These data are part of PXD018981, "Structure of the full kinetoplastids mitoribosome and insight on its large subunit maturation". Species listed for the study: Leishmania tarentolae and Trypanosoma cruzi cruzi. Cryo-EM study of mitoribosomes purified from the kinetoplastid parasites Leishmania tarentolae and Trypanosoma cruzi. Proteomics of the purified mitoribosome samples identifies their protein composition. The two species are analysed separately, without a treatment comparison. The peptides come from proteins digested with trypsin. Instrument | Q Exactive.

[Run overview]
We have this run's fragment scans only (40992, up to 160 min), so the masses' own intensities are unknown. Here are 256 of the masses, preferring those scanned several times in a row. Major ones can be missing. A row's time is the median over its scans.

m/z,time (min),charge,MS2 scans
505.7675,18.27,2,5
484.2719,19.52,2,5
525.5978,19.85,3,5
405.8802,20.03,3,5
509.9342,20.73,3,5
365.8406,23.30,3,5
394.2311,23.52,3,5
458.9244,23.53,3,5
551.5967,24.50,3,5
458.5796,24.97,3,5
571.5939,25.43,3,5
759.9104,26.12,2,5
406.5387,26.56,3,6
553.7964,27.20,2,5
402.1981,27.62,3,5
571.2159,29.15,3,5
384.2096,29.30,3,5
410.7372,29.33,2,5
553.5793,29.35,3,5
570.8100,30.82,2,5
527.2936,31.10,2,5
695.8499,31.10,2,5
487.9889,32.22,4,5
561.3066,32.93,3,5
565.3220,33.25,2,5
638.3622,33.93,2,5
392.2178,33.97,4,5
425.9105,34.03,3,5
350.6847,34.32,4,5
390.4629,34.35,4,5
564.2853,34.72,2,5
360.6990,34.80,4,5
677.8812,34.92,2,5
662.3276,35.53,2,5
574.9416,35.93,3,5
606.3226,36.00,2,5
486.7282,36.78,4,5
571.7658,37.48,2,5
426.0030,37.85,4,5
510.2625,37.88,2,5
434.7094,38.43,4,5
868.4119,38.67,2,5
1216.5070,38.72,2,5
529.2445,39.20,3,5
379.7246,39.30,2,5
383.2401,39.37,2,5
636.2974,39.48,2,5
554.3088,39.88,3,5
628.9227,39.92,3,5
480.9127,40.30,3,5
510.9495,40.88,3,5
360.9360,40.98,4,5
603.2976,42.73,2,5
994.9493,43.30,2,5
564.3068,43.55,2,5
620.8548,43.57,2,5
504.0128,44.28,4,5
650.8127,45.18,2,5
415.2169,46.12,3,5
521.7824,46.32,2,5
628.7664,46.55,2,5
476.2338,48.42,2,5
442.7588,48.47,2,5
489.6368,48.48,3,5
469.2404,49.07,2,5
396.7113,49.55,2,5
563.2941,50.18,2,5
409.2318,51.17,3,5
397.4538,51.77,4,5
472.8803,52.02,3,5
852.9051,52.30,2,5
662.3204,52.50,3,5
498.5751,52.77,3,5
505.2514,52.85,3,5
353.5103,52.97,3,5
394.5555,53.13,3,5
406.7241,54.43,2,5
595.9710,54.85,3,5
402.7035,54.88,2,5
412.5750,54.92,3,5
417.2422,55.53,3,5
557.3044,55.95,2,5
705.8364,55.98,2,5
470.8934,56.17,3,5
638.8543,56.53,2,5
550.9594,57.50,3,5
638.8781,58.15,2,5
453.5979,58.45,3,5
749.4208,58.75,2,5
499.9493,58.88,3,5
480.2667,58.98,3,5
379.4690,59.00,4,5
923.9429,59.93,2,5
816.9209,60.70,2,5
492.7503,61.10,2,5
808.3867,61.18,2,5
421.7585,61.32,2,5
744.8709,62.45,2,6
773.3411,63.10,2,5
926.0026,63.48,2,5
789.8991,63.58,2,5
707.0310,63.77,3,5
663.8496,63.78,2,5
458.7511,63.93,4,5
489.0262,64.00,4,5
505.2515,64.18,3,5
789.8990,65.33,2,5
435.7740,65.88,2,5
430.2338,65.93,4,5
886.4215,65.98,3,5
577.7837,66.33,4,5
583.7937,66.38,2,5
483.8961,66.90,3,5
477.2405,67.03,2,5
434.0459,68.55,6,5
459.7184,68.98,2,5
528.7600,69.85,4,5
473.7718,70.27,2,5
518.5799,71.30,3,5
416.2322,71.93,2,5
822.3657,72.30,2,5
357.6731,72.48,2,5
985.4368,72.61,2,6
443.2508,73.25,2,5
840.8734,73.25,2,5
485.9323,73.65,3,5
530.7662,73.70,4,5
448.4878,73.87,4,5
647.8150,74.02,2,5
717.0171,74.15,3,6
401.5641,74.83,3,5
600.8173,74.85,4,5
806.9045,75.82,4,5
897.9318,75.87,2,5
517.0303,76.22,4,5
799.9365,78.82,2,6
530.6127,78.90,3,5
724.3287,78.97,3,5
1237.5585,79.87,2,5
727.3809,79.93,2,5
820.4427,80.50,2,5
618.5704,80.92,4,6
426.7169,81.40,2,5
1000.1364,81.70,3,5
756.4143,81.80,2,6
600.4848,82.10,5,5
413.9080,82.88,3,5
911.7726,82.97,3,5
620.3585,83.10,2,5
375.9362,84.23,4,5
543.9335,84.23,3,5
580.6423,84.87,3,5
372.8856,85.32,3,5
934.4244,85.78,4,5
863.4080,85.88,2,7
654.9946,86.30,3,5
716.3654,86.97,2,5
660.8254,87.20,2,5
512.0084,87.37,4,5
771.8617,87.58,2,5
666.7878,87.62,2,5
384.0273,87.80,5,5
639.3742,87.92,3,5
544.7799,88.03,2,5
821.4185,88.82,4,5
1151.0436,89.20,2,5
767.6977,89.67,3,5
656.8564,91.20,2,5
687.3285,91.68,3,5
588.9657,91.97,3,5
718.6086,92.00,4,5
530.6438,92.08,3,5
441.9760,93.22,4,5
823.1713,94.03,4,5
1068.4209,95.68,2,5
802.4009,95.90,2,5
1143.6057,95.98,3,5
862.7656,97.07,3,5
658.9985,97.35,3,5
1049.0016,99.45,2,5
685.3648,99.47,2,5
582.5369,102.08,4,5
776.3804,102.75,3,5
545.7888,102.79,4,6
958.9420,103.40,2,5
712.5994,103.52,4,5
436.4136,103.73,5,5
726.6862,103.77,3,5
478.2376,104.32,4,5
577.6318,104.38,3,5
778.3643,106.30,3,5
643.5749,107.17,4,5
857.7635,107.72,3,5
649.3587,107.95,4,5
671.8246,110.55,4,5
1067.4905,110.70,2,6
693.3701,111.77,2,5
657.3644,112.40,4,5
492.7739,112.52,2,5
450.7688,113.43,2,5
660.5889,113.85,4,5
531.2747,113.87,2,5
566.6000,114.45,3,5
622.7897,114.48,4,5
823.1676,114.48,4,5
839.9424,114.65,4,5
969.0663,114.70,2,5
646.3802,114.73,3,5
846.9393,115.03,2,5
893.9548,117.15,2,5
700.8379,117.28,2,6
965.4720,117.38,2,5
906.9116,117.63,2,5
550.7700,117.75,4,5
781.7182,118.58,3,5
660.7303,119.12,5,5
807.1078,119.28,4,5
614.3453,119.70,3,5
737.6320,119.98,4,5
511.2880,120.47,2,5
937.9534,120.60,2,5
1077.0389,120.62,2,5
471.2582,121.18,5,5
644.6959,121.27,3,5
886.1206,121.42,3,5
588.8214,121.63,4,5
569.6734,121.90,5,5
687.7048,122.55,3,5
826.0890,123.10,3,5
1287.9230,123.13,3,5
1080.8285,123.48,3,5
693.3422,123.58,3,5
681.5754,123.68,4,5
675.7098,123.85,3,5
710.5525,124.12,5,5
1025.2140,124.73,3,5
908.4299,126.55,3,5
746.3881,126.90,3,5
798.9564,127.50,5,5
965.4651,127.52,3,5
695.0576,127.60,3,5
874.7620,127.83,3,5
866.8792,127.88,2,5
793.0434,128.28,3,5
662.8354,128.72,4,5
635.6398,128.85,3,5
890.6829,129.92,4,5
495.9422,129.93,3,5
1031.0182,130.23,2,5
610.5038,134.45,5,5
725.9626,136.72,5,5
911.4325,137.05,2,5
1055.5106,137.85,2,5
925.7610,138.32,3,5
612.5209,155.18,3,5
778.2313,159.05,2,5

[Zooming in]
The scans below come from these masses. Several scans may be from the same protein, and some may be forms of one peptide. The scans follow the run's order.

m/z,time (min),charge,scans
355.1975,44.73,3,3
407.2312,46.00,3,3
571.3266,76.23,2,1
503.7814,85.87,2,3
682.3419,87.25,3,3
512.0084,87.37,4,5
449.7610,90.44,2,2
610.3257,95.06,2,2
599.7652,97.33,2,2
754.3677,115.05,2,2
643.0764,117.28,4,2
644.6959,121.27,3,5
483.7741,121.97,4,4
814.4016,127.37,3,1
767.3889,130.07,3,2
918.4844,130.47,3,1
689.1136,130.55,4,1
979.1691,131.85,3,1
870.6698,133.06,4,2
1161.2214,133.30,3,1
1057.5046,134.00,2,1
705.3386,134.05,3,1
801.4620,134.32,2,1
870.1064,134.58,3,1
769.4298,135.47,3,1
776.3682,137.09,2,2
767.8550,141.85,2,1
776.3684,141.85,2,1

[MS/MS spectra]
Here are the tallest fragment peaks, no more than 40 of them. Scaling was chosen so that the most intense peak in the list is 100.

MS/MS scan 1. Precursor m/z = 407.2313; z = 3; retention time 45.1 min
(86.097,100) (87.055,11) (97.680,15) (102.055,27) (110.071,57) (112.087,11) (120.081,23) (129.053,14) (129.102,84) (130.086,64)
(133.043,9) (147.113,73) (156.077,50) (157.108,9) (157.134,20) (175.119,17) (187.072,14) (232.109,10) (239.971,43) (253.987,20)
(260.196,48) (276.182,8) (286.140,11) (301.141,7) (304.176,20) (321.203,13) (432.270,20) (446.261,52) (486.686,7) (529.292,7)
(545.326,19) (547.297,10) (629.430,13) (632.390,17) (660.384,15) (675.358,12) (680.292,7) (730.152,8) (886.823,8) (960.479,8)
First choice: RFKNEVGEIK
Confidence: 0.99
Protein: Large ribosomal subunit protein uL23m (LtaPh_2509400, A0A640KI00)
Assignments: 86.10 is immonium L/I, 87.06 is immonium N, 102.06 is immonium E, 112.09 is immonium R-NH3, 120.08 is immonium F, 129.10 is y(1)-H2O, 130.09 is y(1)-NH3, 147.11 is y(1), 187.07 is int. GE, 260.20 is y(2), 276.18 is a(2), 286.14 is int. EVG, 304.18 is b(2), 432.27 is b(3), 446.26 is y(4), 529.29 is b(4)-NH3, 545.33 is y(5), 675.36 is b(5), 960.48 is b(8)

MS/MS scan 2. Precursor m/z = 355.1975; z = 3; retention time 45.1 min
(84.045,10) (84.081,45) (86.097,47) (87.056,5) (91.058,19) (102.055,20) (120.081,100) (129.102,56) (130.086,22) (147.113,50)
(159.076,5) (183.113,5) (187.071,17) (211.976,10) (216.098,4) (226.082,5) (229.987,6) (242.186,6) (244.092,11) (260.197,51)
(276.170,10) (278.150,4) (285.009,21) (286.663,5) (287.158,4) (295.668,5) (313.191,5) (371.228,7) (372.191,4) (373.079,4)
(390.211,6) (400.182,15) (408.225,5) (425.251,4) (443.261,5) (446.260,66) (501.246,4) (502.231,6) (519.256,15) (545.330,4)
Relative to scan 1, the neutral mass is about 156.10 Da lighter. Shared peaks include scan 1's y(1), y(2), y(4) and y(5). Shifted by that mass: scan 1's b(3) to 276.17 (b(2) here), b(5) to 519.26 (b(4) here).
First choice: FKNEVGEIK
Confidence: 0.99
Protein: Large ribosomal subunit protein uL23m (LtaPh_2509400, A0A640KI00)
Assignments: 84.05 is immonium E-H2O, 84.08 is immonium K-NH3, 86.10 is immonium L/I, 87.06 is immonium N, 102.06 is immonium E, 120.08 is immonium F, 129.10 is y(1)-H2O, 130.09 is y(1)-NH3, 147.11 is y(1), 159.08 is int. GE-CO, 187.07 is int. GE, 216.10 is int. NE-CO, 226.08 is int. NE-H2O, 242.19 is y(2)-H2O, 244.09 is int. NE, 260.20 is y(2), 276.17 is b(2), 371.23 is y(3)-H2O, 390.21 is b(3), 400.18 is int. NEVG, 446.26 is y(4), 501.25 is b(4)-H2O, 502.23 is b(4)-NH3, 519.26 is b(4), 545.33 is y(5)

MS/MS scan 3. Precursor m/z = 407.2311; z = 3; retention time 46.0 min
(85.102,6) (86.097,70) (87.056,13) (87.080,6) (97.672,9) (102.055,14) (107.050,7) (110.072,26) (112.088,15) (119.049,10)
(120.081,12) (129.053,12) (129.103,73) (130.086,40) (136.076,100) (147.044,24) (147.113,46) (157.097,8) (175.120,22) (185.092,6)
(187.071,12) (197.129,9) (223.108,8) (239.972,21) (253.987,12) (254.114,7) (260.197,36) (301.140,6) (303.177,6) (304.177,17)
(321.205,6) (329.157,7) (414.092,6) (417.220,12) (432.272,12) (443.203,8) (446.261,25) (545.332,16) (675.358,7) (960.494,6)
Same precursor as scan 1. Shared peaks include scan 1's b(2), b(3), b(5), b(8), y(1), y(2), y(4) and y(5).
First choice: RFKNEVGEIK
Confidence: 0.99
Protein: Large ribosomal subunit protein uL23m (LtaPh_2509400, A0A640KI00)
Assignments: 86.10 is immonium L/I, 87.06 is immonium N, 102.06 is immonium E, 112.09 is immonium R-NH3, 120.08 is immonium F, 129.10 is y(1)-H2O, 130.09 is y(1)-NH3, 147.11 is y(1), 260.20 is y(2), 304.18 is b(2), 432.27 is b(3), 446.26 is y(4), 545.33 is y(5), 675.36 is b(5), 960.49 is b(8)

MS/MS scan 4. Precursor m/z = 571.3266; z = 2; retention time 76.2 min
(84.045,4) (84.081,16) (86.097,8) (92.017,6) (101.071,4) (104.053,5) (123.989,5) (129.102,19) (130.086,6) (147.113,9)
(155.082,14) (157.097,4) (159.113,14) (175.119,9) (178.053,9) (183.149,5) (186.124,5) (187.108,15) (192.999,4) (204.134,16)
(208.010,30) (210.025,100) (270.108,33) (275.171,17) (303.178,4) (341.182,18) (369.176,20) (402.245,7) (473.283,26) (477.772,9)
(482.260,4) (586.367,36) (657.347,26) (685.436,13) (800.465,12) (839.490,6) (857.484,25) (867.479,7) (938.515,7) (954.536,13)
First choice: SRIWNPIAGK
Confidence: 0.90
Protein: Large ribosomal subunit protein uL23m (LtaPh_2509400, A0A640KI00)
Assignments: 84.08 is immonium K-NH3, 86.10 is immonium L/I, 129.10 is y(1)-H2O, 130.09 is y(1)-NH3, 147.11 is y(1), 186.12 is y(2)-H2O, 187.11 is y(2)-NH3, 204.13 is y(2), 275.17 is y(3), 657.35 is b(5), 839.49 is a(7), 867.48 is b(7), 938.52 is b(8)
Probably mixed in: VSPGDVIAVQR/2 at m/z 570.82, with 175.12 is y(1), 303.18 is y(2), 341.18 is b(4), 402.25 is y(3), 473.28 is y(4), 586.37 is y(5), 685.44 is y(6), 800.47 is y(7), 857.48 is y(8), 954.54 is y(9)

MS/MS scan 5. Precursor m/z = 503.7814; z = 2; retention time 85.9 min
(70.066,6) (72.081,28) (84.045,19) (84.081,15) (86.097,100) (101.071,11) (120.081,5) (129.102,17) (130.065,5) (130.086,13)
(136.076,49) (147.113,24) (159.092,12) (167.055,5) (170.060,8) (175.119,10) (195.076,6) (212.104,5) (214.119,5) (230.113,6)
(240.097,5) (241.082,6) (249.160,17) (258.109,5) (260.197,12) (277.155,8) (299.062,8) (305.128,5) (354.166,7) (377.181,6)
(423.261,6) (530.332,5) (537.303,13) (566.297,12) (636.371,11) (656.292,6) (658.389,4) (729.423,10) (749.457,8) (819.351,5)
First choice: QELVNYLK
Confidence: 0.99
Protein: Large ribosomal subunit protein uL23m (LtaPh_2509400, A0A640KI00)
Assignments: 72.08 is immonium V, 84.05 is immonium E-H2O, 84.08 is immonium K-NH3, 86.10 is immonium L/I, 101.07 is a(1), 129.10 is y(1)-H2O, 130.09 is y(1)-NH3, 136.08 is immonium Y, 147.11 is y(1), 214.12 is int. VN, 230.11 is a(2), 240.10 is b(2)-H2O, 241.08 is b(2)-NH3, 249.16 is int. YL-CO, 258.11 is b(2), 260.20 is y(2), 277.16 is int. YL, 354.17 is b(3)-NH3, 377.18 is int. VNY, 423.26 is y(3), 537.30 is y(4), 566.30 is b(5)-H2O, 636.37 is y(5), 749.46 is y(6)

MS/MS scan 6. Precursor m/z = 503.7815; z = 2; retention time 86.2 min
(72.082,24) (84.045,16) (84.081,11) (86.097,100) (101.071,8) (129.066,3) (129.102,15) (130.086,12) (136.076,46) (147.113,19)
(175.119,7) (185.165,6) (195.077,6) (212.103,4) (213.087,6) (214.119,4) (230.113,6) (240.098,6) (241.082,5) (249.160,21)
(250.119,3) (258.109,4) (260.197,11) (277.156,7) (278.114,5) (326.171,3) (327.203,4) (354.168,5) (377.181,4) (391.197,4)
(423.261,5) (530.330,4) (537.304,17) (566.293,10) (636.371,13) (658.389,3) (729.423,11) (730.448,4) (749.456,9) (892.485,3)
Same precursor as scan 5 and at about the same time. Shared peaks include that scan's b(2), y(1), y(2), y(3), y(4), y(5) and y(6).
First choice: QELVNYLK
Confidence: 0.99
Protein: Large ribosomal subunit protein uL23m (LtaPh_2509400, A0A640KI00)
Assignments: 72.08 is immonium V, 84.05 is immonium E-H2O, 84.08 is immonium K-NH3, 86.10 is immonium L/I, 101.07 is a(1), 129.10 is y(1)-H2O, 130.09 is y(1)-NH3, 136.08 is immonium Y, 147.11 is y(1), 214.12 is int. VN, 230.11 is a(2), 240.10 is b(2)-H2O, 241.08 is b(2)-NH3, 249.16 is int. YL-CO, 250.12 is int. NY-CO, 258.11 is b(2), 260.20 is y(2), 277.16 is int. YL, 278.11 is int. NY, 327.20 is int. LVN, 354.17 is b(3)-NH3, 377.18 is int. VNY, 391.20 is int. NYL, 423.26 is y(3), 537.30 is y(4), 566.29 is b(5)-H2O, 636.37 is y(5), 749.46 is y(6)

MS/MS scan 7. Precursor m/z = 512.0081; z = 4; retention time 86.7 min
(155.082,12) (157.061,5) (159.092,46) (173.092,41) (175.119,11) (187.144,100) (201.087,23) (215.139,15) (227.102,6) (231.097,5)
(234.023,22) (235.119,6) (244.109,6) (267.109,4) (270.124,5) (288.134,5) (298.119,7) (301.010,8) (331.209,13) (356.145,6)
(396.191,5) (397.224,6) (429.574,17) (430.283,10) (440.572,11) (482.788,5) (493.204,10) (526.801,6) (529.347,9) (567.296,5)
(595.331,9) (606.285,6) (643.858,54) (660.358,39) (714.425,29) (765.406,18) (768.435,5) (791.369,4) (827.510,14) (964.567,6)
First choice: AEEWGWPHQRPPQTGLR
Confidence: 0.90
Protein: Large ribosomal subunit protein uL23m (LtaPh_2509400, A0A640KI00)
Assignments: 159.09 is immonium W, 173.09 is a(2), 175.12 is y(1), 201.09 is b(2), 397.22 is y(10)^3, 429.57 is y(11)^3, 526.80 is y(9)^2, 595.33 is y(10)^2, 643.86 is y(11)^2, 765.41 is y(13)^2, 768.44 is y(7), 791.37 is b(13)-H2O^2
Probably mixed in: TLPEEHLGQVVGVR/3 at m/z 511.95, with 215.14 is b(2), 331.21 is y(3), 529.35 is y(5), 714.43 is y(7), 827.51 is y(8), 964.57 is y(9)

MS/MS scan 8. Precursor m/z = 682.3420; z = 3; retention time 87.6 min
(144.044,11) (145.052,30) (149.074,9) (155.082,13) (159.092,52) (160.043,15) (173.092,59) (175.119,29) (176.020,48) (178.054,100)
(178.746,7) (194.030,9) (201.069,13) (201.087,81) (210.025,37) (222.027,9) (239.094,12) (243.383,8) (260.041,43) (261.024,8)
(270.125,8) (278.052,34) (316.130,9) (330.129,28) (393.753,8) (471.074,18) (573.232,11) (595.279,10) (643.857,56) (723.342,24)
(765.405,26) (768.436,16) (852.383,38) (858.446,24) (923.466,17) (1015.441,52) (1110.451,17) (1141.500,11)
Same neutral mass as scan 7, at another charge. Shared peaks include that scan's b(2), y(1), y(7), y(11)^2 and y(13)^2.
First choice: AEEWGWPHQRPPQTGLR
Confidence: 0.90
Protein: Large ribosomal subunit protein uL23m (LtaPh_2509400, A0A640KI00)
Assignments: 159.09 is immonium W, 173.09 is a(2), 175.12 is y(1), 201.09 is b(2), 330.13 is b(3), 573.23 is b(5), 643.86 is y(11)^2, 765.41 is y(13)^2, 768.44 is y(7), 858.45 is y(14)^2

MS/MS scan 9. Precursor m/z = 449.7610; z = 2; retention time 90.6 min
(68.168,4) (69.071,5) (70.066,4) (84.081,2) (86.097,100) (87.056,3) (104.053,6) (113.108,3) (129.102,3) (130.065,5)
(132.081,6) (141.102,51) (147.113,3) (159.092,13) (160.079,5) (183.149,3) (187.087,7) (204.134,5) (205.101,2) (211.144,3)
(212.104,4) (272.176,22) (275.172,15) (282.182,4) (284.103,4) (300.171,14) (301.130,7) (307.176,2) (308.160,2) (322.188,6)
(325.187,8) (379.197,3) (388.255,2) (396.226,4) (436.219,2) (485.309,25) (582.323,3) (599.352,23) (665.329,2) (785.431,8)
Against scan 4, the neutral mass is about 243.13 Da lighter. The peaks in common include that scan's y(1), y(2) and y(3).
First choice: IWNPIAGK
Confidence: 0.99
Protein: Large ribosomal subunit protein uL23m (LtaPh_2509400, A0A640KI00)
Assignments: 70.07 is immonium P, 84.08 is immonium K-NH3, 86.10 is immonium L/I, 87.06 is immonium N, 129.10 is y(1)-H2O, 147.11 is y(1), 159.09 is immonium W, 183.15 is int. PI-CO, 204.13 is y(2), 211.14 is int. PI, 212.10 is int. NP, 272.18 is a(2), 275.17 is y(3), 282.18 is int. PIA, 300.17 is b(2), 301.13 is int. WN, 325.19 is int. NPI, 388.26 is y(4), 396.23 is int. NPIA, 485.31 is y(5), 582.32 is y(6)-NH3, 599.35 is y(6), 785.43 is y(7)

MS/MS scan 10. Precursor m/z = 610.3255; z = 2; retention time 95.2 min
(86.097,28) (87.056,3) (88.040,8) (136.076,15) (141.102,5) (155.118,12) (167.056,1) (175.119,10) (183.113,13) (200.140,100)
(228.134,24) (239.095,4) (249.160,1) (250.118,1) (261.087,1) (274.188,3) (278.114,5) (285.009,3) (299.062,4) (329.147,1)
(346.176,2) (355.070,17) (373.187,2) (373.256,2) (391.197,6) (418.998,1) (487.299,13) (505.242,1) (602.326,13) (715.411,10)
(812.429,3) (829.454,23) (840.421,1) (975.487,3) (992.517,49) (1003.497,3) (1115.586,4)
First choice: NIYNIDNVVR
Confidence: 0.99
Protein: Large ribosomal subunit protein uL23m (LtaPh_2509400, A0A640KI00)
Assignments: 86.10 is immonium L/I, 87.06 is a(1), 88.04 is immonium D, 136.08 is immonium Y, 175.12 is y(1), 200.14 is a(2), 228.13 is b(2), 250.12 is int. YN-CO, 274.19 is y(2), 278.11 is int. YN, 329.15 is int. DNV, 373.19 is b(3)-H2O, 373.26 is y(3), 391.20 is b(3), 487.30 is y(4), 505.24 is b(4), 602.33 is y(5), 715.41 is y(6), 812.43 is y(7)-NH3, 829.45 is y(7), 975.49 is y(8)-NH3, 992.52 is y(8)

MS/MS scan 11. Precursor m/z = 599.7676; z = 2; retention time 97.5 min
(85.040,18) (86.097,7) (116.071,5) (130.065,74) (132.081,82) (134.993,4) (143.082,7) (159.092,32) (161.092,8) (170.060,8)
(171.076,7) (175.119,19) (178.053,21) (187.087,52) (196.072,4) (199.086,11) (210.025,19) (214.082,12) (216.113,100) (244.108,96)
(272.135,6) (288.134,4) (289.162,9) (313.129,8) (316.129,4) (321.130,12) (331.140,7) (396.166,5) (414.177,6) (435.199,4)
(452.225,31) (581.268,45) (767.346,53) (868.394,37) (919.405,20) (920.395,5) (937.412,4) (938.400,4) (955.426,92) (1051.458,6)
First choice: GWSTWEYNR
Confidence: 0.99
Protein: Large ribosomal subunit protein uL23m (LtaPh_2509400, A0A640KI00)
Assignments: 159.09 is immonium W, 175.12 is y(1), 216.11 is a(2), 244.11 is b(2), 272.14 is y(2)-NH3, 288.13 is int. TW, 289.16 is y(2), 313.13 is b(3)-H2O, 316.13 is int. WE, 331.14 is b(3), 414.18 is b(4)-H2O, 435.20 is y(3)-NH3, 452.23 is y(3), 581.27 is y(4), 767.35 is y(5), 868.39 is y(6), 937.41 is y(7)-H2O, 938.40 is y(7)-NH3, 955.43 is y(7)

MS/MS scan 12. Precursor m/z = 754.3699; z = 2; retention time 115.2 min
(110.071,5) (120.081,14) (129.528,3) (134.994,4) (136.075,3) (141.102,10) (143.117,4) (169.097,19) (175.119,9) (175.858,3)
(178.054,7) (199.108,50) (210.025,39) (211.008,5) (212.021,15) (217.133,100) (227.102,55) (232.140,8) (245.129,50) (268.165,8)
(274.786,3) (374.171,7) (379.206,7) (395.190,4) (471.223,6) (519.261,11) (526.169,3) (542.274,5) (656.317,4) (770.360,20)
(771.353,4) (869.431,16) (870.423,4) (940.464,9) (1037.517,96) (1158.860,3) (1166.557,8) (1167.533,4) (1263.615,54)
First choice: PFPEPAVNNYFGR
Confidence: 0.99
Protein: Large ribosomal subunit protein uL23m (LtaPh_2509400, A0A640KI00)
Assignments: 120.08 is immonium F, 136.08 is immonium Y, 141.10 is int. PA-CO, 169.10 is int. PA, 175.12 is y(1), 199.11 is int. PE-CO, 217.13 is a(2), 227.10 is int. PE, 232.14 is y(2), 245.13 is b(2), 268.17 is int. PAV, 374.17 is int. FPE, 379.21 is y(3), 395.19 is int. PEPA, 471.22 is b(4), 519.26 is y(9)^2, 542.27 is y(4), 656.32 is y(5), 770.36 is y(6), 869.43 is y(7), 940.46 is y(8), 1037.52 is y(9), 1166.56 is y(10), 1263.62 is y(11)

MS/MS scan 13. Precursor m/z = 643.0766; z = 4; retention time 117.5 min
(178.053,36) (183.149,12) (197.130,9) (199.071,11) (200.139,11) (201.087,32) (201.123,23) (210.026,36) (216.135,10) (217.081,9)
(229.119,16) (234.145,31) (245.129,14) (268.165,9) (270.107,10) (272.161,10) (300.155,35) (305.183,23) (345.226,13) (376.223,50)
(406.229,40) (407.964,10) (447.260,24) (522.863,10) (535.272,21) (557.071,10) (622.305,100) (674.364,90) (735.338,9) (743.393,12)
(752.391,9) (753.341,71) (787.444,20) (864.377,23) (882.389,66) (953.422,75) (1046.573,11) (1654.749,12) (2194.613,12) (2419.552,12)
First choice: KAQKEGQYLGLEASLAEMSETASK
Confidence: 0.90
Protein: Treble clef zinc finger domain-containing protein (LtaPh_1803400, A0A640KEX0)
Assignments: 199.07 is int. SE-H2O, 200.14 is b(2), 201.09 is int. EA, 201.12 is int. SL, 216.14 is y(2)-H2O, 217.08 is int. SE, 234.15 is y(2), 272.16 is int. ASL, 300.16 is int. GLE, 305.18 is y(3), 406.23 is y(4), 447.26 is int. YLGL, 535.27 is y(5), 622.31 is y(6), 735.34 is y(7)-H2O, 743.39 is b(14)-H2O^2, 752.39 is b(14)^2, 753.34 is y(7), 864.38 is y(8)-H2O, 882.39 is y(8), 953.42 is y(9), 1046.57 is b(9)

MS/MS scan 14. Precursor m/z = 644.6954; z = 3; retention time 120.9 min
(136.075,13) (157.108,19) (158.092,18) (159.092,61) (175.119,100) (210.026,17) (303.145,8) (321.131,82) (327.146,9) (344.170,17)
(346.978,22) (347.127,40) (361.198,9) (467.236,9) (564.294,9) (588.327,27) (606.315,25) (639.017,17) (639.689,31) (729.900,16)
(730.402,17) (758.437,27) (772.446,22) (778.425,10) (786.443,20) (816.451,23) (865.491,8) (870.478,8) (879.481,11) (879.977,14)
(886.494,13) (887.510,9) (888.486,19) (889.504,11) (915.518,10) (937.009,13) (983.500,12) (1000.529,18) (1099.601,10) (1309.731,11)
First choice: no reliable match

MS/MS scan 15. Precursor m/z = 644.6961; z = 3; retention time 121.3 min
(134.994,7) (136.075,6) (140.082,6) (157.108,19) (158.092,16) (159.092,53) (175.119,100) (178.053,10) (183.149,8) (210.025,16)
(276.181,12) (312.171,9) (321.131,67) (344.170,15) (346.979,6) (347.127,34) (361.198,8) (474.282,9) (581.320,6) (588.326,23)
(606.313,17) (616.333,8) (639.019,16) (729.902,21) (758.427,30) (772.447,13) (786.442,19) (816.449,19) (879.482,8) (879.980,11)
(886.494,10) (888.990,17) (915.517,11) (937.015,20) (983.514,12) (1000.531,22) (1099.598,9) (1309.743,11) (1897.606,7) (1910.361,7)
First choice: RFYRPLVNQGINLWR
Confidence: 0.99
Protein: Large ribosomal subunit protein uL23m (LtaPh_2509400, A0A640KI00)
Assignments: 136.08 is immonium Y, 157.11 is y(1)-H2O, 158.09 is y(1)-NH3, 159.09 is immonium W, 175.12 is y(1), 276.18 is a(2), 312.17 is b(4)^2, 344.17 is y(2)-NH3, 361.20 is y(2), 474.28 is y(3), 588.33 is y(4), 606.31 is b(4)-NH3, 616.33 is b(10)^2, 639.02 is precursor-NH3^3, 729.90 is b(12)^2, 758.43 is y(6), 786.44 is b(13)^2, 816.45 is b(6)-NH3, 879.48 is b(14)^2, 879.98 is y(14)-NH3^2, 886.49 is y(7), 915.52 is b(7)-NH3, 983.51 is y(8)-NH3, 1000.53 is y(8), 1099.60 is y(9), 1309.74 is y(11)

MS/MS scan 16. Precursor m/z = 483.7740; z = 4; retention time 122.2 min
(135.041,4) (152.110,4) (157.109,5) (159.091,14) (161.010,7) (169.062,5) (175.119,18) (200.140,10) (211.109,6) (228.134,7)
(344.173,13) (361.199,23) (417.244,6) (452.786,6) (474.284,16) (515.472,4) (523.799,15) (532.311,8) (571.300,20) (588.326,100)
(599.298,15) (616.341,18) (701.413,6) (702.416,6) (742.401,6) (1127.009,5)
The same neutral mass as scan 15, in a different charge state. The peaks in common include that scan's b(10)^2, y(1), y(2), y(3) and y(4).
First choice: RFYRPLVNQGINLWR
Confidence: 0.99
Protein: Large ribosomal subunit protein uL23m (LtaPh_2509400, A0A640KI00)
Assignments: 157.11 is y(1)-H2O, 159.09 is immonium W, 175.12 is y(1), 200.14 is int. IN-CO, 228.13 is int. IN, 344.17 is y(2)-NH3, 361.20 is y(2), 417.24 is b(6)^2, 474.28 is y(3), 523.80 is b(8)^2, 571.30 is y(4)-NH3, 588.33 is y(4), 616.34 is b(10)^2, 701.41 is y(5)

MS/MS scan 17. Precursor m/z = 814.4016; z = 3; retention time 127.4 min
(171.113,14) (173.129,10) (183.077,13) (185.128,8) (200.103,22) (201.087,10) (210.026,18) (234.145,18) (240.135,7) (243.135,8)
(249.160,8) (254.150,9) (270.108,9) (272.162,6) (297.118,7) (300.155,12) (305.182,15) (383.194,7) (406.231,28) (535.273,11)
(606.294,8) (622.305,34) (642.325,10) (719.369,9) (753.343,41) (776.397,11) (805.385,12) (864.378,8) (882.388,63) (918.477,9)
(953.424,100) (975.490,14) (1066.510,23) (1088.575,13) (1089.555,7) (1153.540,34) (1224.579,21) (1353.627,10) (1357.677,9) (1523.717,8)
Relative to scan 13, the neutral mass is about 128.09 Da lighter. The peaks in common include that scan's y(2), y(3), y(4), y(5), y(6), y(7), y(8) and y(9). Shifted by that mass: that scan's b(9) to 918.48 (b(8) here).
First choice: AQKEGQYLGLEASLAEMSETASK
Confidence: 0.99
Protein: Treble clef zinc finger domain-containing protein (LtaPh_1803400, A0A640KEX0)
Assignments: 171.11 is int. LG, 183.08 is b(2)-NH3, 185.13 is int. LA, 200.10 is b(2), 201.09 is int. EA, 234.15 is y(2), 243.14 is int. LE, 254.15 is int. ASL-H2O, 272.16 is int. ASL, 300.16 is int. GLE, 305.18 is y(3), 406.23 is y(4), 535.27 is y(5), 622.31 is y(6), 642.33 is b(6), 753.34 is y(7), 805.39 is b(7), 864.38 is y(8)-H2O, 882.39 is y(8), 918.48 is b(8), 953.42 is y(9), 975.49 is b(9), 1066.51 is y(10), 1088.58 is b(10), 1153.54 is y(11), 1224.58 is y(12), 1353.63 is y(13), 1357.68 is b(13)-H2O, 1523.72 is y(15)

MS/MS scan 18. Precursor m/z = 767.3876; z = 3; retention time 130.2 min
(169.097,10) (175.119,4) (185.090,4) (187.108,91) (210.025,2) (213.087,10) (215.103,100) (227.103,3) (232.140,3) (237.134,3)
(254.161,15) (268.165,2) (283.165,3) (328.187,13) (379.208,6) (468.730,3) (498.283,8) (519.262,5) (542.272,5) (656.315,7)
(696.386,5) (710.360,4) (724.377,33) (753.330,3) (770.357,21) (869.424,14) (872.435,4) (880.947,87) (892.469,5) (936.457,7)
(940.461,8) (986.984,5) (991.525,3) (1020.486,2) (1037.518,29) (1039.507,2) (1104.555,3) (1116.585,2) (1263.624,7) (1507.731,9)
Against scan 12, the neutral mass is about 792.42 Da heavier. Recurring here: scan 12's y(3), y(4), y(5), y(6), y(7), y(8), y(9) and y(9)^2.
First choice: DVIPDPRPFPEPAVNNYFGR
Confidence: 0.99
Protein: Large ribosomal subunit protein uL23m (LtaPh_2509400, A0A640KI00)
Assignments: 169.10 is int. PA, 175.12 is y(1), 185.09 is int. PD-CO, 187.11 is a(2), 213.09 is int. PD, 215.10 is b(2), 227.10 is int. PE, 232.14 is y(2), 254.16 is int. PR, 268.17 is int. PAV, 328.19 is b(3), 379.21 is y(3), 498.28 is int. PRPF, 519.26 is y(9)^2, 542.27 is y(4), 656.32 is y(5), 710.36 is int. PDPRPF, 724.38 is int. PRPFPE, 753.33 is y(6)-NH3, 770.36 is y(6), 869.42 is y(7), 872.44 is y(15)-NH3^2, 880.95 is y(15)^2, 940.46 is y(8), 986.98 is y(17)^2, 1020.49 is y(9)-NH3, 1037.52 is y(9), 1116.59 is b(10)-H2O, 1507.73 is y(13)

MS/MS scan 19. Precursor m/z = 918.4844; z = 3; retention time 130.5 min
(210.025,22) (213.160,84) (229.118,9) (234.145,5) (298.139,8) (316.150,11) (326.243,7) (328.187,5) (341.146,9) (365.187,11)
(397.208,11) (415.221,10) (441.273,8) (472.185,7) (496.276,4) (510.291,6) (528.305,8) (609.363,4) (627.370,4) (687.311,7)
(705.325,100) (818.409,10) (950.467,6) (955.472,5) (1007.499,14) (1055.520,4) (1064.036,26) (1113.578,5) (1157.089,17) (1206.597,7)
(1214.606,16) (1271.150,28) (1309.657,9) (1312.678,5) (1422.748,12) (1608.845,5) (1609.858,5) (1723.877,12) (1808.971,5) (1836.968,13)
First choice: LVLDSVLNNETSRPIFHIPQDMSK
Confidence: 0.99
Protein: Large ribosomal subunit protein uL23m (LtaPh_2509400, A0A640KI00)
Assignments: 213.16 is b(2), 229.12 is int. LD, 234.15 is y(2), 298.14 is int. LDS-H2O, 316.15 is int. LDS, 326.24 is b(3), 328.19 is int. VLD, 341.15 is int. PQD, 365.19 is y(3), 415.22 is int. VLDS, 441.27 is b(4), 472.19 is int. PQDM, 510.29 is b(5)-H2O, 528.31 is b(5), 609.36 is b(6)-H2O, 627.37 is b(6), 687.31 is y(6)-H2O, 705.33 is y(6), 818.41 is y(7), 950.47 is y(16)^2, 955.47 is y(8), 1007.50 is y(17)^2, 1055.52 is y(18)-NH3^2, 1064.04 is y(18)^2, 1113.58 is y(19)^2, 1157.09 is y(20)^2, 1214.61 is y(21)^2, 1271.15 is y(22)^2, 1312.68 is y(11)

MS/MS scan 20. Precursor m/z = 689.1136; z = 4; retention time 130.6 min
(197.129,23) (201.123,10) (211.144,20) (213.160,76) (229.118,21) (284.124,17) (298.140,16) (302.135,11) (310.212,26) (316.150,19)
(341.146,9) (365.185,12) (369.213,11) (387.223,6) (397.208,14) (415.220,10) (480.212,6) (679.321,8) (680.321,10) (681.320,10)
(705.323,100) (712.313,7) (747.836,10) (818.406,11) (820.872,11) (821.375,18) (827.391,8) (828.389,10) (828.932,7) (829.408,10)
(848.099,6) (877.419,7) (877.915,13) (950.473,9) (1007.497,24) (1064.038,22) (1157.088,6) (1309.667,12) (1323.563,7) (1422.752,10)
The same neutral mass as scan 19, at another charge and at about the same time. Shared peaks include scan 19's b(2), y(3), y(6), y(7), y(16)^2, y(17)^2, y(18)^2 and y(20)^2.
First choice: LVLDSVLNNETSRPIFHIPQDMSK
Confidence: 0.90
Protein: Large ribosomal subunit protein uL23m (LtaPh_2509400, A0A640KI00)
Assignments: 201.12 is int. LD-CO, 211.14 is int. PI, 213.16 is b(2), 229.12 is int. LD, 284.12 is int. DSV-H2O, 298.14 is int. LDS-H2O, 302.14 is int. DSV, 316.15 is int. LDS, 341.15 is int. PQD, 365.19 is y(3), 415.22 is int. VLDS, 480.21 is y(4), 705.32 is y(6), 818.41 is y(7), 828.93 is y(14)^2, 950.47 is y(16)^2, 1007.50 is y(17)^2, 1064.04 is y(18)^2, 1157.09 is y(20)^2

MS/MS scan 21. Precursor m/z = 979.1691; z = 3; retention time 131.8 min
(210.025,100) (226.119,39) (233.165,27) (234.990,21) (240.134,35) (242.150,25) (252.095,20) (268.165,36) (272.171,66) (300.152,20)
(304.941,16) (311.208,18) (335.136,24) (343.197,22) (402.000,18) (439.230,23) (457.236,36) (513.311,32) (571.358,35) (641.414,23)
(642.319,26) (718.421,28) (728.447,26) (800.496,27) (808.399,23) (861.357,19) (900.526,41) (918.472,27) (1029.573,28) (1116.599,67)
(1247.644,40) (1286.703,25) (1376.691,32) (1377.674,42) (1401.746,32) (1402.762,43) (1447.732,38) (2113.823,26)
Relative to scan 17, this peptide measures about 494.30 Da heavier. Recurring here: scan 17's b(6) and b(8). Shifted by that mass: that scan's y(2) to 728.45 (y(6) here), y(4) to 900.53 (y(8) here), y(5) to 1029.57 (y(9) here), y(6) to 1116.60 (y(10) here), y(7) to 1247.64 (y(11) here).
First choice: AQKEGQYLGLEASLAEMSETASKQIPR
Confidence: 0.99
Protein: Treble clef zinc finger domain-containing protein (LtaPh_1803400, A0A640KEX0)
Assignments: 242.15 is int. QI, 272.17 is y(2), 343.20 is int. ASLA, 439.23 is b(4)-H2O, 457.24 is b(4), 513.31 is y(4), 641.41 is y(5), 642.32 is b(6), 728.45 is y(6), 900.53 is y(8), 918.47 is b(8), 1029.57 is y(9), 1116.60 is y(10), 1247.64 is y(11), 1376.69 is y(12), 1447.73 is y(13)

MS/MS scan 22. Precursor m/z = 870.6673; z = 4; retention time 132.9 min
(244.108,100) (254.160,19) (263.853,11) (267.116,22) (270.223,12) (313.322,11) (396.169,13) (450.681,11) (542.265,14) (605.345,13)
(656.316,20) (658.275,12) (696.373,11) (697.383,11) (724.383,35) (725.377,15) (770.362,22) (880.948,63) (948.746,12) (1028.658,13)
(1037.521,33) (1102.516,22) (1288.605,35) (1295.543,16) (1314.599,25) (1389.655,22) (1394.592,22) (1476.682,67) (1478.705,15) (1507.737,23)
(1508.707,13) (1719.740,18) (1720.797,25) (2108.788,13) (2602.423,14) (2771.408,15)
Against scan 18, the neutral mass is about 1179.50 Da heavier. Shared peaks include scan 18's y(4), y(5), y(6), y(9), y(13) and y(15)^2. Shifted by that mass: that scan's b(2) to 1394.59 (b(11) here).
First choice: GWSTWEYNRDVIPDPRPFPEPAVNNYFGR
Confidence: 0.90
Protein: Large ribosomal subunit protein uL23m (LtaPh_2509400, A0A640KI00)
Assignments: 244.11 is b(2), 254.16 is int. PR, 542.27 is y(4), 656.32 is y(5), 724.38 is int. PRPFPE, 770.36 is y(6), 880.95 is y(15)^2, 1037.52 is y(9), 1102.52 is b(28)^3, 1295.54 is b(10), 1394.59 is b(11), 1507.74 is y(13)

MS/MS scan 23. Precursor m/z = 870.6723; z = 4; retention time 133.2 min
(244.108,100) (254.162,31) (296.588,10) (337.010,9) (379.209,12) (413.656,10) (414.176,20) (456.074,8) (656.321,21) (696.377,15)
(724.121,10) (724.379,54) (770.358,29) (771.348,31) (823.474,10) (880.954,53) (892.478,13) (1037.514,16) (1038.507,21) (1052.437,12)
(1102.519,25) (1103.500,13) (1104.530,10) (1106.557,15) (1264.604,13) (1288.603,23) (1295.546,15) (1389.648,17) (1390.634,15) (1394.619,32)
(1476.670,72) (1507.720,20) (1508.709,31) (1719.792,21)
The same precursor as scan 22 and at about the same time. Shared peaks include scan 22's b(2), b(10), b(11), b(28)^3, y(5), y(6), y(9) and y(15)^2.
First choice: GWSTWEYNRDVIPDPRPFPEPAVNNYFGR
Confidence: 0.90
Protein: Large ribosomal subunit protein uL23m (LtaPh_2509400, A0A640KI00)
Assignments: 244.11 is b(2), 254.16 is int. PR, 379.21 is y(3), 414.18 is b(4)-H2O, 656.32 is y(5), 724.38 is int. PRPFPE, 770.36 is y(6), 880.95 is y(15)^2, 1037.51 is y(9), 1102.52 is b(28)^3, 1295.55 is b(10), 1394.62 is b(11), 1507.72 is b(12), 1719.79 is b(14)

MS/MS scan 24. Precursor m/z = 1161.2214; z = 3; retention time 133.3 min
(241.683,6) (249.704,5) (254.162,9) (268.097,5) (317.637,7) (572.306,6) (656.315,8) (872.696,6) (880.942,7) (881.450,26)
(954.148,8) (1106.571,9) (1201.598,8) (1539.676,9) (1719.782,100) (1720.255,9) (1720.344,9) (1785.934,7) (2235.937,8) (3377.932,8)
First choice: GWSTWEYNRDVIPDPRPFPEPAVN[Deamidated]NYFGR via the M+1 peak
Confidence: 0.55
Protein: Large ribosomal subunit protein uL23m (LtaPh_2509400, A0A640KI00), if the peptide is right
Assignments: 254.16 is int. PR, 656.32 is y(5), 881.45 is y(15)^2, 1719.78 is b(14)

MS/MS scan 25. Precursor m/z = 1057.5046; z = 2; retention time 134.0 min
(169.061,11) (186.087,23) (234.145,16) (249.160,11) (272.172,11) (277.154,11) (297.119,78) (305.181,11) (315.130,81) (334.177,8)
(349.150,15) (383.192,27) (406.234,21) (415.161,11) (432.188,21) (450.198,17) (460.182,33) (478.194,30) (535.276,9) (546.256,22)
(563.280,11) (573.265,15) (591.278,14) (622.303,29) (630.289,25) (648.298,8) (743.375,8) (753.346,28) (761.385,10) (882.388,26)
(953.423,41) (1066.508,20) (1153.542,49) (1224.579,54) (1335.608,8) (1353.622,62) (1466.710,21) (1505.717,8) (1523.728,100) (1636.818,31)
Relative to scan 17, the neutral mass is about 327.19 Da lighter. Recurring here: that scan's y(7), y(8), y(9), y(10), y(11), y(12), y(13) and y(15). Shifted by that mass: scan 17's b(6) to 315.13 (b(3) here), b(7) to 478.19 (b(4) here), b(8) to 591.28 (b(5) here), b(9) to 648.30 (b(6) here), b(10) to 761.39 (b(7) here).
First choice: EGQYLGLEASLAEMSETASK
Confidence: 0.99
Protein: Treble clef zinc finger domain-containing protein (LtaPh_1803400, A0A640KEX0)
Assignments: 169.06 is b(2)-H2O, 186.09 is int. GQ, 234.15 is y(2), 249.16 is int. YL-CO, 277.15 is int. YL, 297.12 is b(3)-H2O, 305.18 is y(3), 315.13 is b(3), 334.18 is int. YLG, 349.15 is int. GQY, 406.23 is y(4), 450.20 is a(4), 460.18 is b(4)-H2O, 478.19 is b(4), 535.28 is y(5), 563.28 is a(5), 573.27 is b(5)-H2O, 591.28 is b(5), 622.30 is y(6), 630.29 is b(6)-H2O, 648.30 is b(6), 743.38 is b(7)-H2O, 753.35 is y(7), 761.39 is b(7), 882.39 is y(8), 953.42 is y(9), 1066.51 is y(10), 1153.54 is y(11), 1224.58 is y(12), 1335.61 is y(13)-H2O, 1353.62 is y(13), 1466.71 is y(14), 1505.72 is y(15)-H2O, 1523.73 is y(15), 1636.82 is y(16)

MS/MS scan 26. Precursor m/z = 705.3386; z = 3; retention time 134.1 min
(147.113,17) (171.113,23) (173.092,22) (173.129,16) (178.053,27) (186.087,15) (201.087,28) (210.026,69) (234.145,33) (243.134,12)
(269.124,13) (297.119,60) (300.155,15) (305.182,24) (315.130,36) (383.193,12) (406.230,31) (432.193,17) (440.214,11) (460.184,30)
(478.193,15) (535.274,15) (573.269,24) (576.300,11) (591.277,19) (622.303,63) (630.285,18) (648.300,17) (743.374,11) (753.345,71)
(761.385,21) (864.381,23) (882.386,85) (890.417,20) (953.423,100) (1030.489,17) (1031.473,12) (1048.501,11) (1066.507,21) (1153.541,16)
Same neutral mass as scan 25, in a different charge state and at about the same time. The peaks in common include that scan's y(4), y(5), y(6), y(7), y(8), y(9), y(10) and y(11).
First choice: EGQYLGLEASLAEMSETASK
Confidence: 0.99
Protein: Treble clef zinc finger domain-containing protein (LtaPh_1803400, A0A640KEX0)
Assignments: 147.11 is y(1), 171.11 is int. LG, 173.09 is int. TA, 186.09 is int. GQ, 201.09 is int. EA, 234.15 is y(2), 243.13 is int. LE, 297.12 is b(3)-H2O, 300.16 is int. GLE, 305.18 is y(3), 315.13 is b(3), 406.23 is y(4), 460.18 is b(4)-H2O, 478.19 is b(4), 535.27 is y(5), 573.27 is b(5)-H2O, 591.28 is b(5), 622.30 is y(6), 630.29 is b(6)-H2O, 648.30 is b(6), 743.37 is b(7)-H2O, 753.35 is y(7), 761.39 is b(7), 864.38 is y(8)-H2O, 882.39 is y(8), 953.42 is y(9), 1030.49 is b(10)-H2O, 1031.47 is b(10)-NH3, 1048.50 is b(10), 1066.51 is y(10), 1153.54 is y(11)

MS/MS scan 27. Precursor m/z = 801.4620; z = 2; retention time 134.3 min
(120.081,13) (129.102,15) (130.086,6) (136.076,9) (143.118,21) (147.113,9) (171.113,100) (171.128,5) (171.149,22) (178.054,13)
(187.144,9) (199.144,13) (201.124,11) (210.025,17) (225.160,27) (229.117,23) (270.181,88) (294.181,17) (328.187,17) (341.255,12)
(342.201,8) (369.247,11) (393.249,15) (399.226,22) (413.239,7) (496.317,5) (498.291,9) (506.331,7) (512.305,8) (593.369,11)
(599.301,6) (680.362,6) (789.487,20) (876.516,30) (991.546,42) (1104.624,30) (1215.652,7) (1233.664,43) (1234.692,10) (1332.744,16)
First choice: VAVVELDSPVSIVFK
Confidence: 0.99
Protein: Large ribosomal subunit protein uL23m (LtaPh_2509400, A0A640KI00)
Assignments: 120.08 is immonium F, 129.10 is y(1)-H2O, 130.09 is y(1)-NH3, 143.12 is a(2), 147.11 is y(1), 171.11 is b(2), 171.15 is int. VV-CO, 199.14 is int. VV, 201.12 is int. SI, 229.12 is int. VE, 270.18 is b(3), 294.18 is y(2), 328.19 is int. VVE, 341.26 is a(4), 342.20 is int. VEL, 369.25 is b(4), 393.25 is y(3), 399.23 is int. AVVE, 498.29 is b(5), 506.33 is y(4), 593.37 is y(5), 789.49 is y(7), 876.52 is y(8), 991.55 is y(9), 1104.62 is y(10), 1215.65 is y(11)-H2O, 1233.66 is y(11), 1332.74 is y(12)

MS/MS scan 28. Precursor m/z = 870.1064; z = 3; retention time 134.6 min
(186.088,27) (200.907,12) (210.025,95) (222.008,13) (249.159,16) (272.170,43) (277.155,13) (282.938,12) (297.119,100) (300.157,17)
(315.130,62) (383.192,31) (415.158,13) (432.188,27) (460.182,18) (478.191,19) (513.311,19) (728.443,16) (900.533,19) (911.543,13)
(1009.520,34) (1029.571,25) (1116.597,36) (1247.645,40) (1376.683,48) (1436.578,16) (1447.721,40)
Against scan 21, this peptide measures about 327.19 Da lighter. The peaks in common include scan 21's y(4), y(6), y(8), y(9), y(10), y(11), y(12) and y(13). Shifted by that mass: scan 21's b(6) to 315.13 (b(3) here).
First choice: EGQYLGLEASLAEMSETASKQIPR
Confidence: 0.99
Protein: Treble clef zinc finger domain-containing protein (LtaPh_1803400, A0A640KEX0)
Assignments: 186.09 is int. GQ, 249.16 is int. YL-CO, 272.17 is y(2), 277.16 is int. YL, 297.12 is b(3)-H2O, 300.16 is int. GLE, 315.13 is b(3), 460.18 is b(4)-H2O, 478.19 is b(4), 513.31 is y(4), 728.44 is y(6), 900.53 is y(8), 1009.52 is y(19)^2, 1029.57 is y(9), 1116.60 is y(10), 1247.65 is y(11), 1376.68 is y(12), 1447.72 is y(13)

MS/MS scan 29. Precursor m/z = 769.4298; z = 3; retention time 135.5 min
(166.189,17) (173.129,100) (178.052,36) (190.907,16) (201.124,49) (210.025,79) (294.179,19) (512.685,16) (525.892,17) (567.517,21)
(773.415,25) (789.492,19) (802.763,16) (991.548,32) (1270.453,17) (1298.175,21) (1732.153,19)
First choice: SLPDYKVAVVELDSPVSIVFK via the M+1 peak
Confidence: 0.60
Protein: Large ribosomal subunit protein uL23m (LtaPh_2509400, A0A640KI00), if the peptide is right
Assignments: 173.13 is a(2), 201.12 is b(2), 294.18 is y(2), 789.49 is y(7), 991.55 is y(9)

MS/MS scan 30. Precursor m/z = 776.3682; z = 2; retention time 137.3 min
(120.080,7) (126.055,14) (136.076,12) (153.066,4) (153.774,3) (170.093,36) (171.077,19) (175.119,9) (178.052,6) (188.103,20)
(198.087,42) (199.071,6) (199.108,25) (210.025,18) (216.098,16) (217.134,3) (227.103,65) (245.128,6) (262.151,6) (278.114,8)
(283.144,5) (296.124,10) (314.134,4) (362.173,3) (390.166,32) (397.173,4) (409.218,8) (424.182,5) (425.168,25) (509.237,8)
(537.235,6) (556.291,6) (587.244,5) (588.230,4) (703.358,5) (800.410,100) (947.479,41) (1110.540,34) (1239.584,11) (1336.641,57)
First choice: QSPEYFPFFFSR
Confidence: 0.99
Protein: Large ribosomal subunit protein uL23m (LtaPh_2509400, A0A640KI00)
Assignments: 120.08 is immonium F, 136.08 is immonium Y, 175.12 is y(1), 188.10 is a(2), 198.09 is b(2)-H2O, 199.07 is b(2)-NH3, 199.11 is int. PE-CO, 216.10 is b(2), 217.13 is int. FP-CO, 227.10 is int. PE, 245.13 is int. FP, 262.15 is y(2), 296.12 is b(3)-NH3, 314.13 is int. SPE, 390.17 is int. PEY, 409.22 is y(3), 424.18 is b(4)-H2O, 425.17 is b(4)-NH3, 537.24 is int. PEYF, 556.29 is y(4), 587.24 is b(5)-H2O, 588.23 is b(5)-NH3, 703.36 is y(5), 800.41 is y(6), 947.48 is y(7), 1110.54 is y(8), 1239.58 is y(9), 1336.64 is y(10)

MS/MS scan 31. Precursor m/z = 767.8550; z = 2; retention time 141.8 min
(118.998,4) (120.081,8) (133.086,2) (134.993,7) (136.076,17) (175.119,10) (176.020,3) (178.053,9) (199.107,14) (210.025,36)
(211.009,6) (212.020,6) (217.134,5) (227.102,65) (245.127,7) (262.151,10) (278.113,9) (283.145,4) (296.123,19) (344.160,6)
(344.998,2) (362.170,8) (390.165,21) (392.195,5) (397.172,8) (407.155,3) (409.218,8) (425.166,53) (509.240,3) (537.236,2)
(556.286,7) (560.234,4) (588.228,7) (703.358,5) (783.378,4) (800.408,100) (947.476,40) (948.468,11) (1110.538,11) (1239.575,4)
Compared with scan 30, the neutral mass is about 17.03 Da lighter. Recurring here: scan 30's y(2), y(3), y(4), y(5), y(6), y(7), y(8) and y(9).
First choice: [Gln->pyro-Glu]-QSPEYFPFFFSR
Confidence: 0.99
Protein: Large ribosomal subunit protein uL23m (LtaPh_2509400, A0A640KI00)
Assignments: 120.08 is immonium F, 136.08 is immonium Y, 175.12 is y(1), 199.11 is int. PE-CO, 227.10 is int. PE, 245.13 is y(2)-NH3, 262.15 is y(2), 278.11 is b(3)-H2O, 296.12 is b(3), 390.17 is int. PEY, 392.20 is y(3)-NH3, 397.17 is a(4), 407.16 is b(4)-H2O, 409.22 is y(3), 425.17 is b(4), 537.24 is int. PEYF, 556.29 is y(4), 560.23 is a(5), 588.23 is b(5), 703.36 is y(5), 783.38 is y(6)-NH3, 800.41 is y(6), 947.48 is y(7), 1110.54 is y(8), 1239.58 is y(9)

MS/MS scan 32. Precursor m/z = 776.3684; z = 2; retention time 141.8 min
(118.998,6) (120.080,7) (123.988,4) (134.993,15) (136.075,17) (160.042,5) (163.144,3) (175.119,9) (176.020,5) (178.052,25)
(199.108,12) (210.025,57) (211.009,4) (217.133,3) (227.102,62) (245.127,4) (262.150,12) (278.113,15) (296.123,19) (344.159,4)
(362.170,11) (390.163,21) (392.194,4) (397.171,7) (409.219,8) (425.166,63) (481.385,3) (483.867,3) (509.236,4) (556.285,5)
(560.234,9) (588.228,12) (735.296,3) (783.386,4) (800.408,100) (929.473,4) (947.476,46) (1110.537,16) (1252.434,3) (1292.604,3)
The same precursor as scan 30, but 5 min later. Recurring here: scan 30's y(1), y(2), y(3), y(4), y(6), y(7) and y(8).
First choice: QSPEYFPFFFSR
Confidence: 0.99
Protein: Large ribosomal subunit protein uL23m (LtaPh_2509400, A0A640KI00)
Assignments: 120.08 is immonium F, 136.08 is immonium Y, 175.12 is y(1), 199.11 is int. PE-CO, 227.10 is int. PE, 245.13 is y(2)-NH3, 262.15 is y(2), 296.12 is b(3)-NH3, 390.16 is int. PEY, 392.19 is y(3)-NH3, 409.22 is y(3), 425.17 is b(4)-NH3, 556.29 is y(4), 588.23 is b(5)-NH3, 735.30 is b(6)-NH3, 783.39 is y(6)-NH3, 800.41 is y(6), 929.47 is y(7)-H2O, 947.48 is y(7), 1110.54 is y(8)

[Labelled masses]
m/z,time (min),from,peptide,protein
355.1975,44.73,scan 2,FKNEVGEIK,Large ribosomal subunit protein uL23m (A0A640KI00)
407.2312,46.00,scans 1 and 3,RFKNEVGEIK,Large ribosomal subunit protein uL23m (A0A640KI00)
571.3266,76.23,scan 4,SRIWNPIAGK,Large ribosomal subunit protein uL23m (A0A640KI00)
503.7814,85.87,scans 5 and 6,QELVNYLK,Large ribosomal subunit protein uL23m (A0A640KI00)
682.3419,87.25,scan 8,AEEWGWPHQRPPQTGLR,Large ribosomal subunit protein uL23m (A0A640KI00)
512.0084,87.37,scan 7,AEEWGWPHQRPPQTGLR,Large ribosomal subunit protein uL23m (A0A640KI00)
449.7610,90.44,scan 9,IWNPIAGK,Large ribosomal subunit protein uL23m (A0A640KI00)
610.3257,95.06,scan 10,NIYNIDNVVR,Large ribosomal subunit protein uL23m (A0A640KI00)
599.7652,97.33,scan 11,GWSTWEYNR,Large ribosomal subunit protein uL23m (A0A640KI00)
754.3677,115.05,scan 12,PFPEPAVNNYFGR,Large ribosomal subunit protein uL23m (A0A640KI00)
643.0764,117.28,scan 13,KAQKEGQYLGLEASLAEMSETASK,Treble clef zinc finger domain-containing protein (A0A640KEX0)
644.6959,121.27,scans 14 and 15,RFYRPLVNQGINLWR,Large ribosomal subunit protein uL23m (A0A640KI00)
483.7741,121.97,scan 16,RFYRPLVNQGINLWR,Large ribosomal subunit protein uL23m (A0A640KI00)
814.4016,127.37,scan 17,AQKEGQYLGLEASLAEMSETASK,Treble clef zinc finger domain-containing protein (A0A640KEX0)
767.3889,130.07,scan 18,DVIPDPRPFPEPAVNNYFGR,Large ribosomal subunit protein uL23m (A0A640KI00)
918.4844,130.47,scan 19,LVLDSVLNNETSRPIFHIPQDMSK,Large ribosomal subunit protein uL23m (A0A640KI00)
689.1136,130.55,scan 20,LVLDSVLNNETSRPIFHIPQDMSK,Large ribosomal subunit protein uL23m (A0A640KI00)
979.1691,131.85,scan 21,AQKEGQYLGLEASLAEMSETASKQIPR,Treble clef zinc finger domain-containing protein (A0A640KEX0)
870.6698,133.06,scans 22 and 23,GWSTWEYNRDVIPDPRPFPEPAVNNYFGR,Large ribosomal subunit protein uL23m (A0A640KI00)
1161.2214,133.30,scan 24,GWSTWEYNRDVIPDPRPFPEPAVN[Deamidated]NYFGR via the M+1 peak (uncertain),"Large ribosomal subunit protein uL23m (A0A640KI00), if the peptide is right"
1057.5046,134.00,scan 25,EGQYLGLEASLAEMSETASK,Treble clef zinc finger domain-containing protein (A0A640KEX0)
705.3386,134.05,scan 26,EGQYLGLEASLAEMSETASK,Treble clef zinc finger domain-containing protein (A0A640KEX0)
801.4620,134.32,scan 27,VAVVELDSPVSIVFK,Large ribosomal subunit protein uL23m (A0A640KI00)
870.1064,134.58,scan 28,EGQYLGLEASLAEMSETASKQIPR,Treble clef zinc finger domain-containing protein (A0A640KEX0)
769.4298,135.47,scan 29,SLPDYKVAVVELDSPVSIVFK via the M+1 peak (uncertain),"Large ribosomal subunit protein uL23m (A0A640KI00), if the peptide is right"
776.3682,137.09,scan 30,QSPEYFPFFFSR,Large ribosomal subunit protein uL23m (A0A640KI00)
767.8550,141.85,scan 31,[Gln->pyro-Glu]-QSPEYFPFFFSR,Large ribosomal subunit protein uL23m (A0A640KI00)
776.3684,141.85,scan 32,QSPEYFPFFFSR,Large ribosomal subunit protein uL23m (A0A640KI00)

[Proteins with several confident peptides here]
- Scans 1, 2, 3, 4, 5, 6, 7, 8, 9, 10, 11, 12, 15, 16, 18, 19, 20, 22, 23, 27, 30, 31 and 32: 15 peptides of Large ribosomal subunit protein uL23m (LtaPh_2509400, A0A640KI00). These scans cover residues 51-65, 74-112, 120-148, 157-198, 208-217 and 224-238 of its 256 residues. Scans 24 and 29 may belong here too.
- Scans 13, 17, 21, 25, 26 and 28: 5 peptides of Treble clef zinc finger domain-containing protein (LtaPh_1803400, A0A640KEX0). These scans cover residues 226-253 of its 259 residues.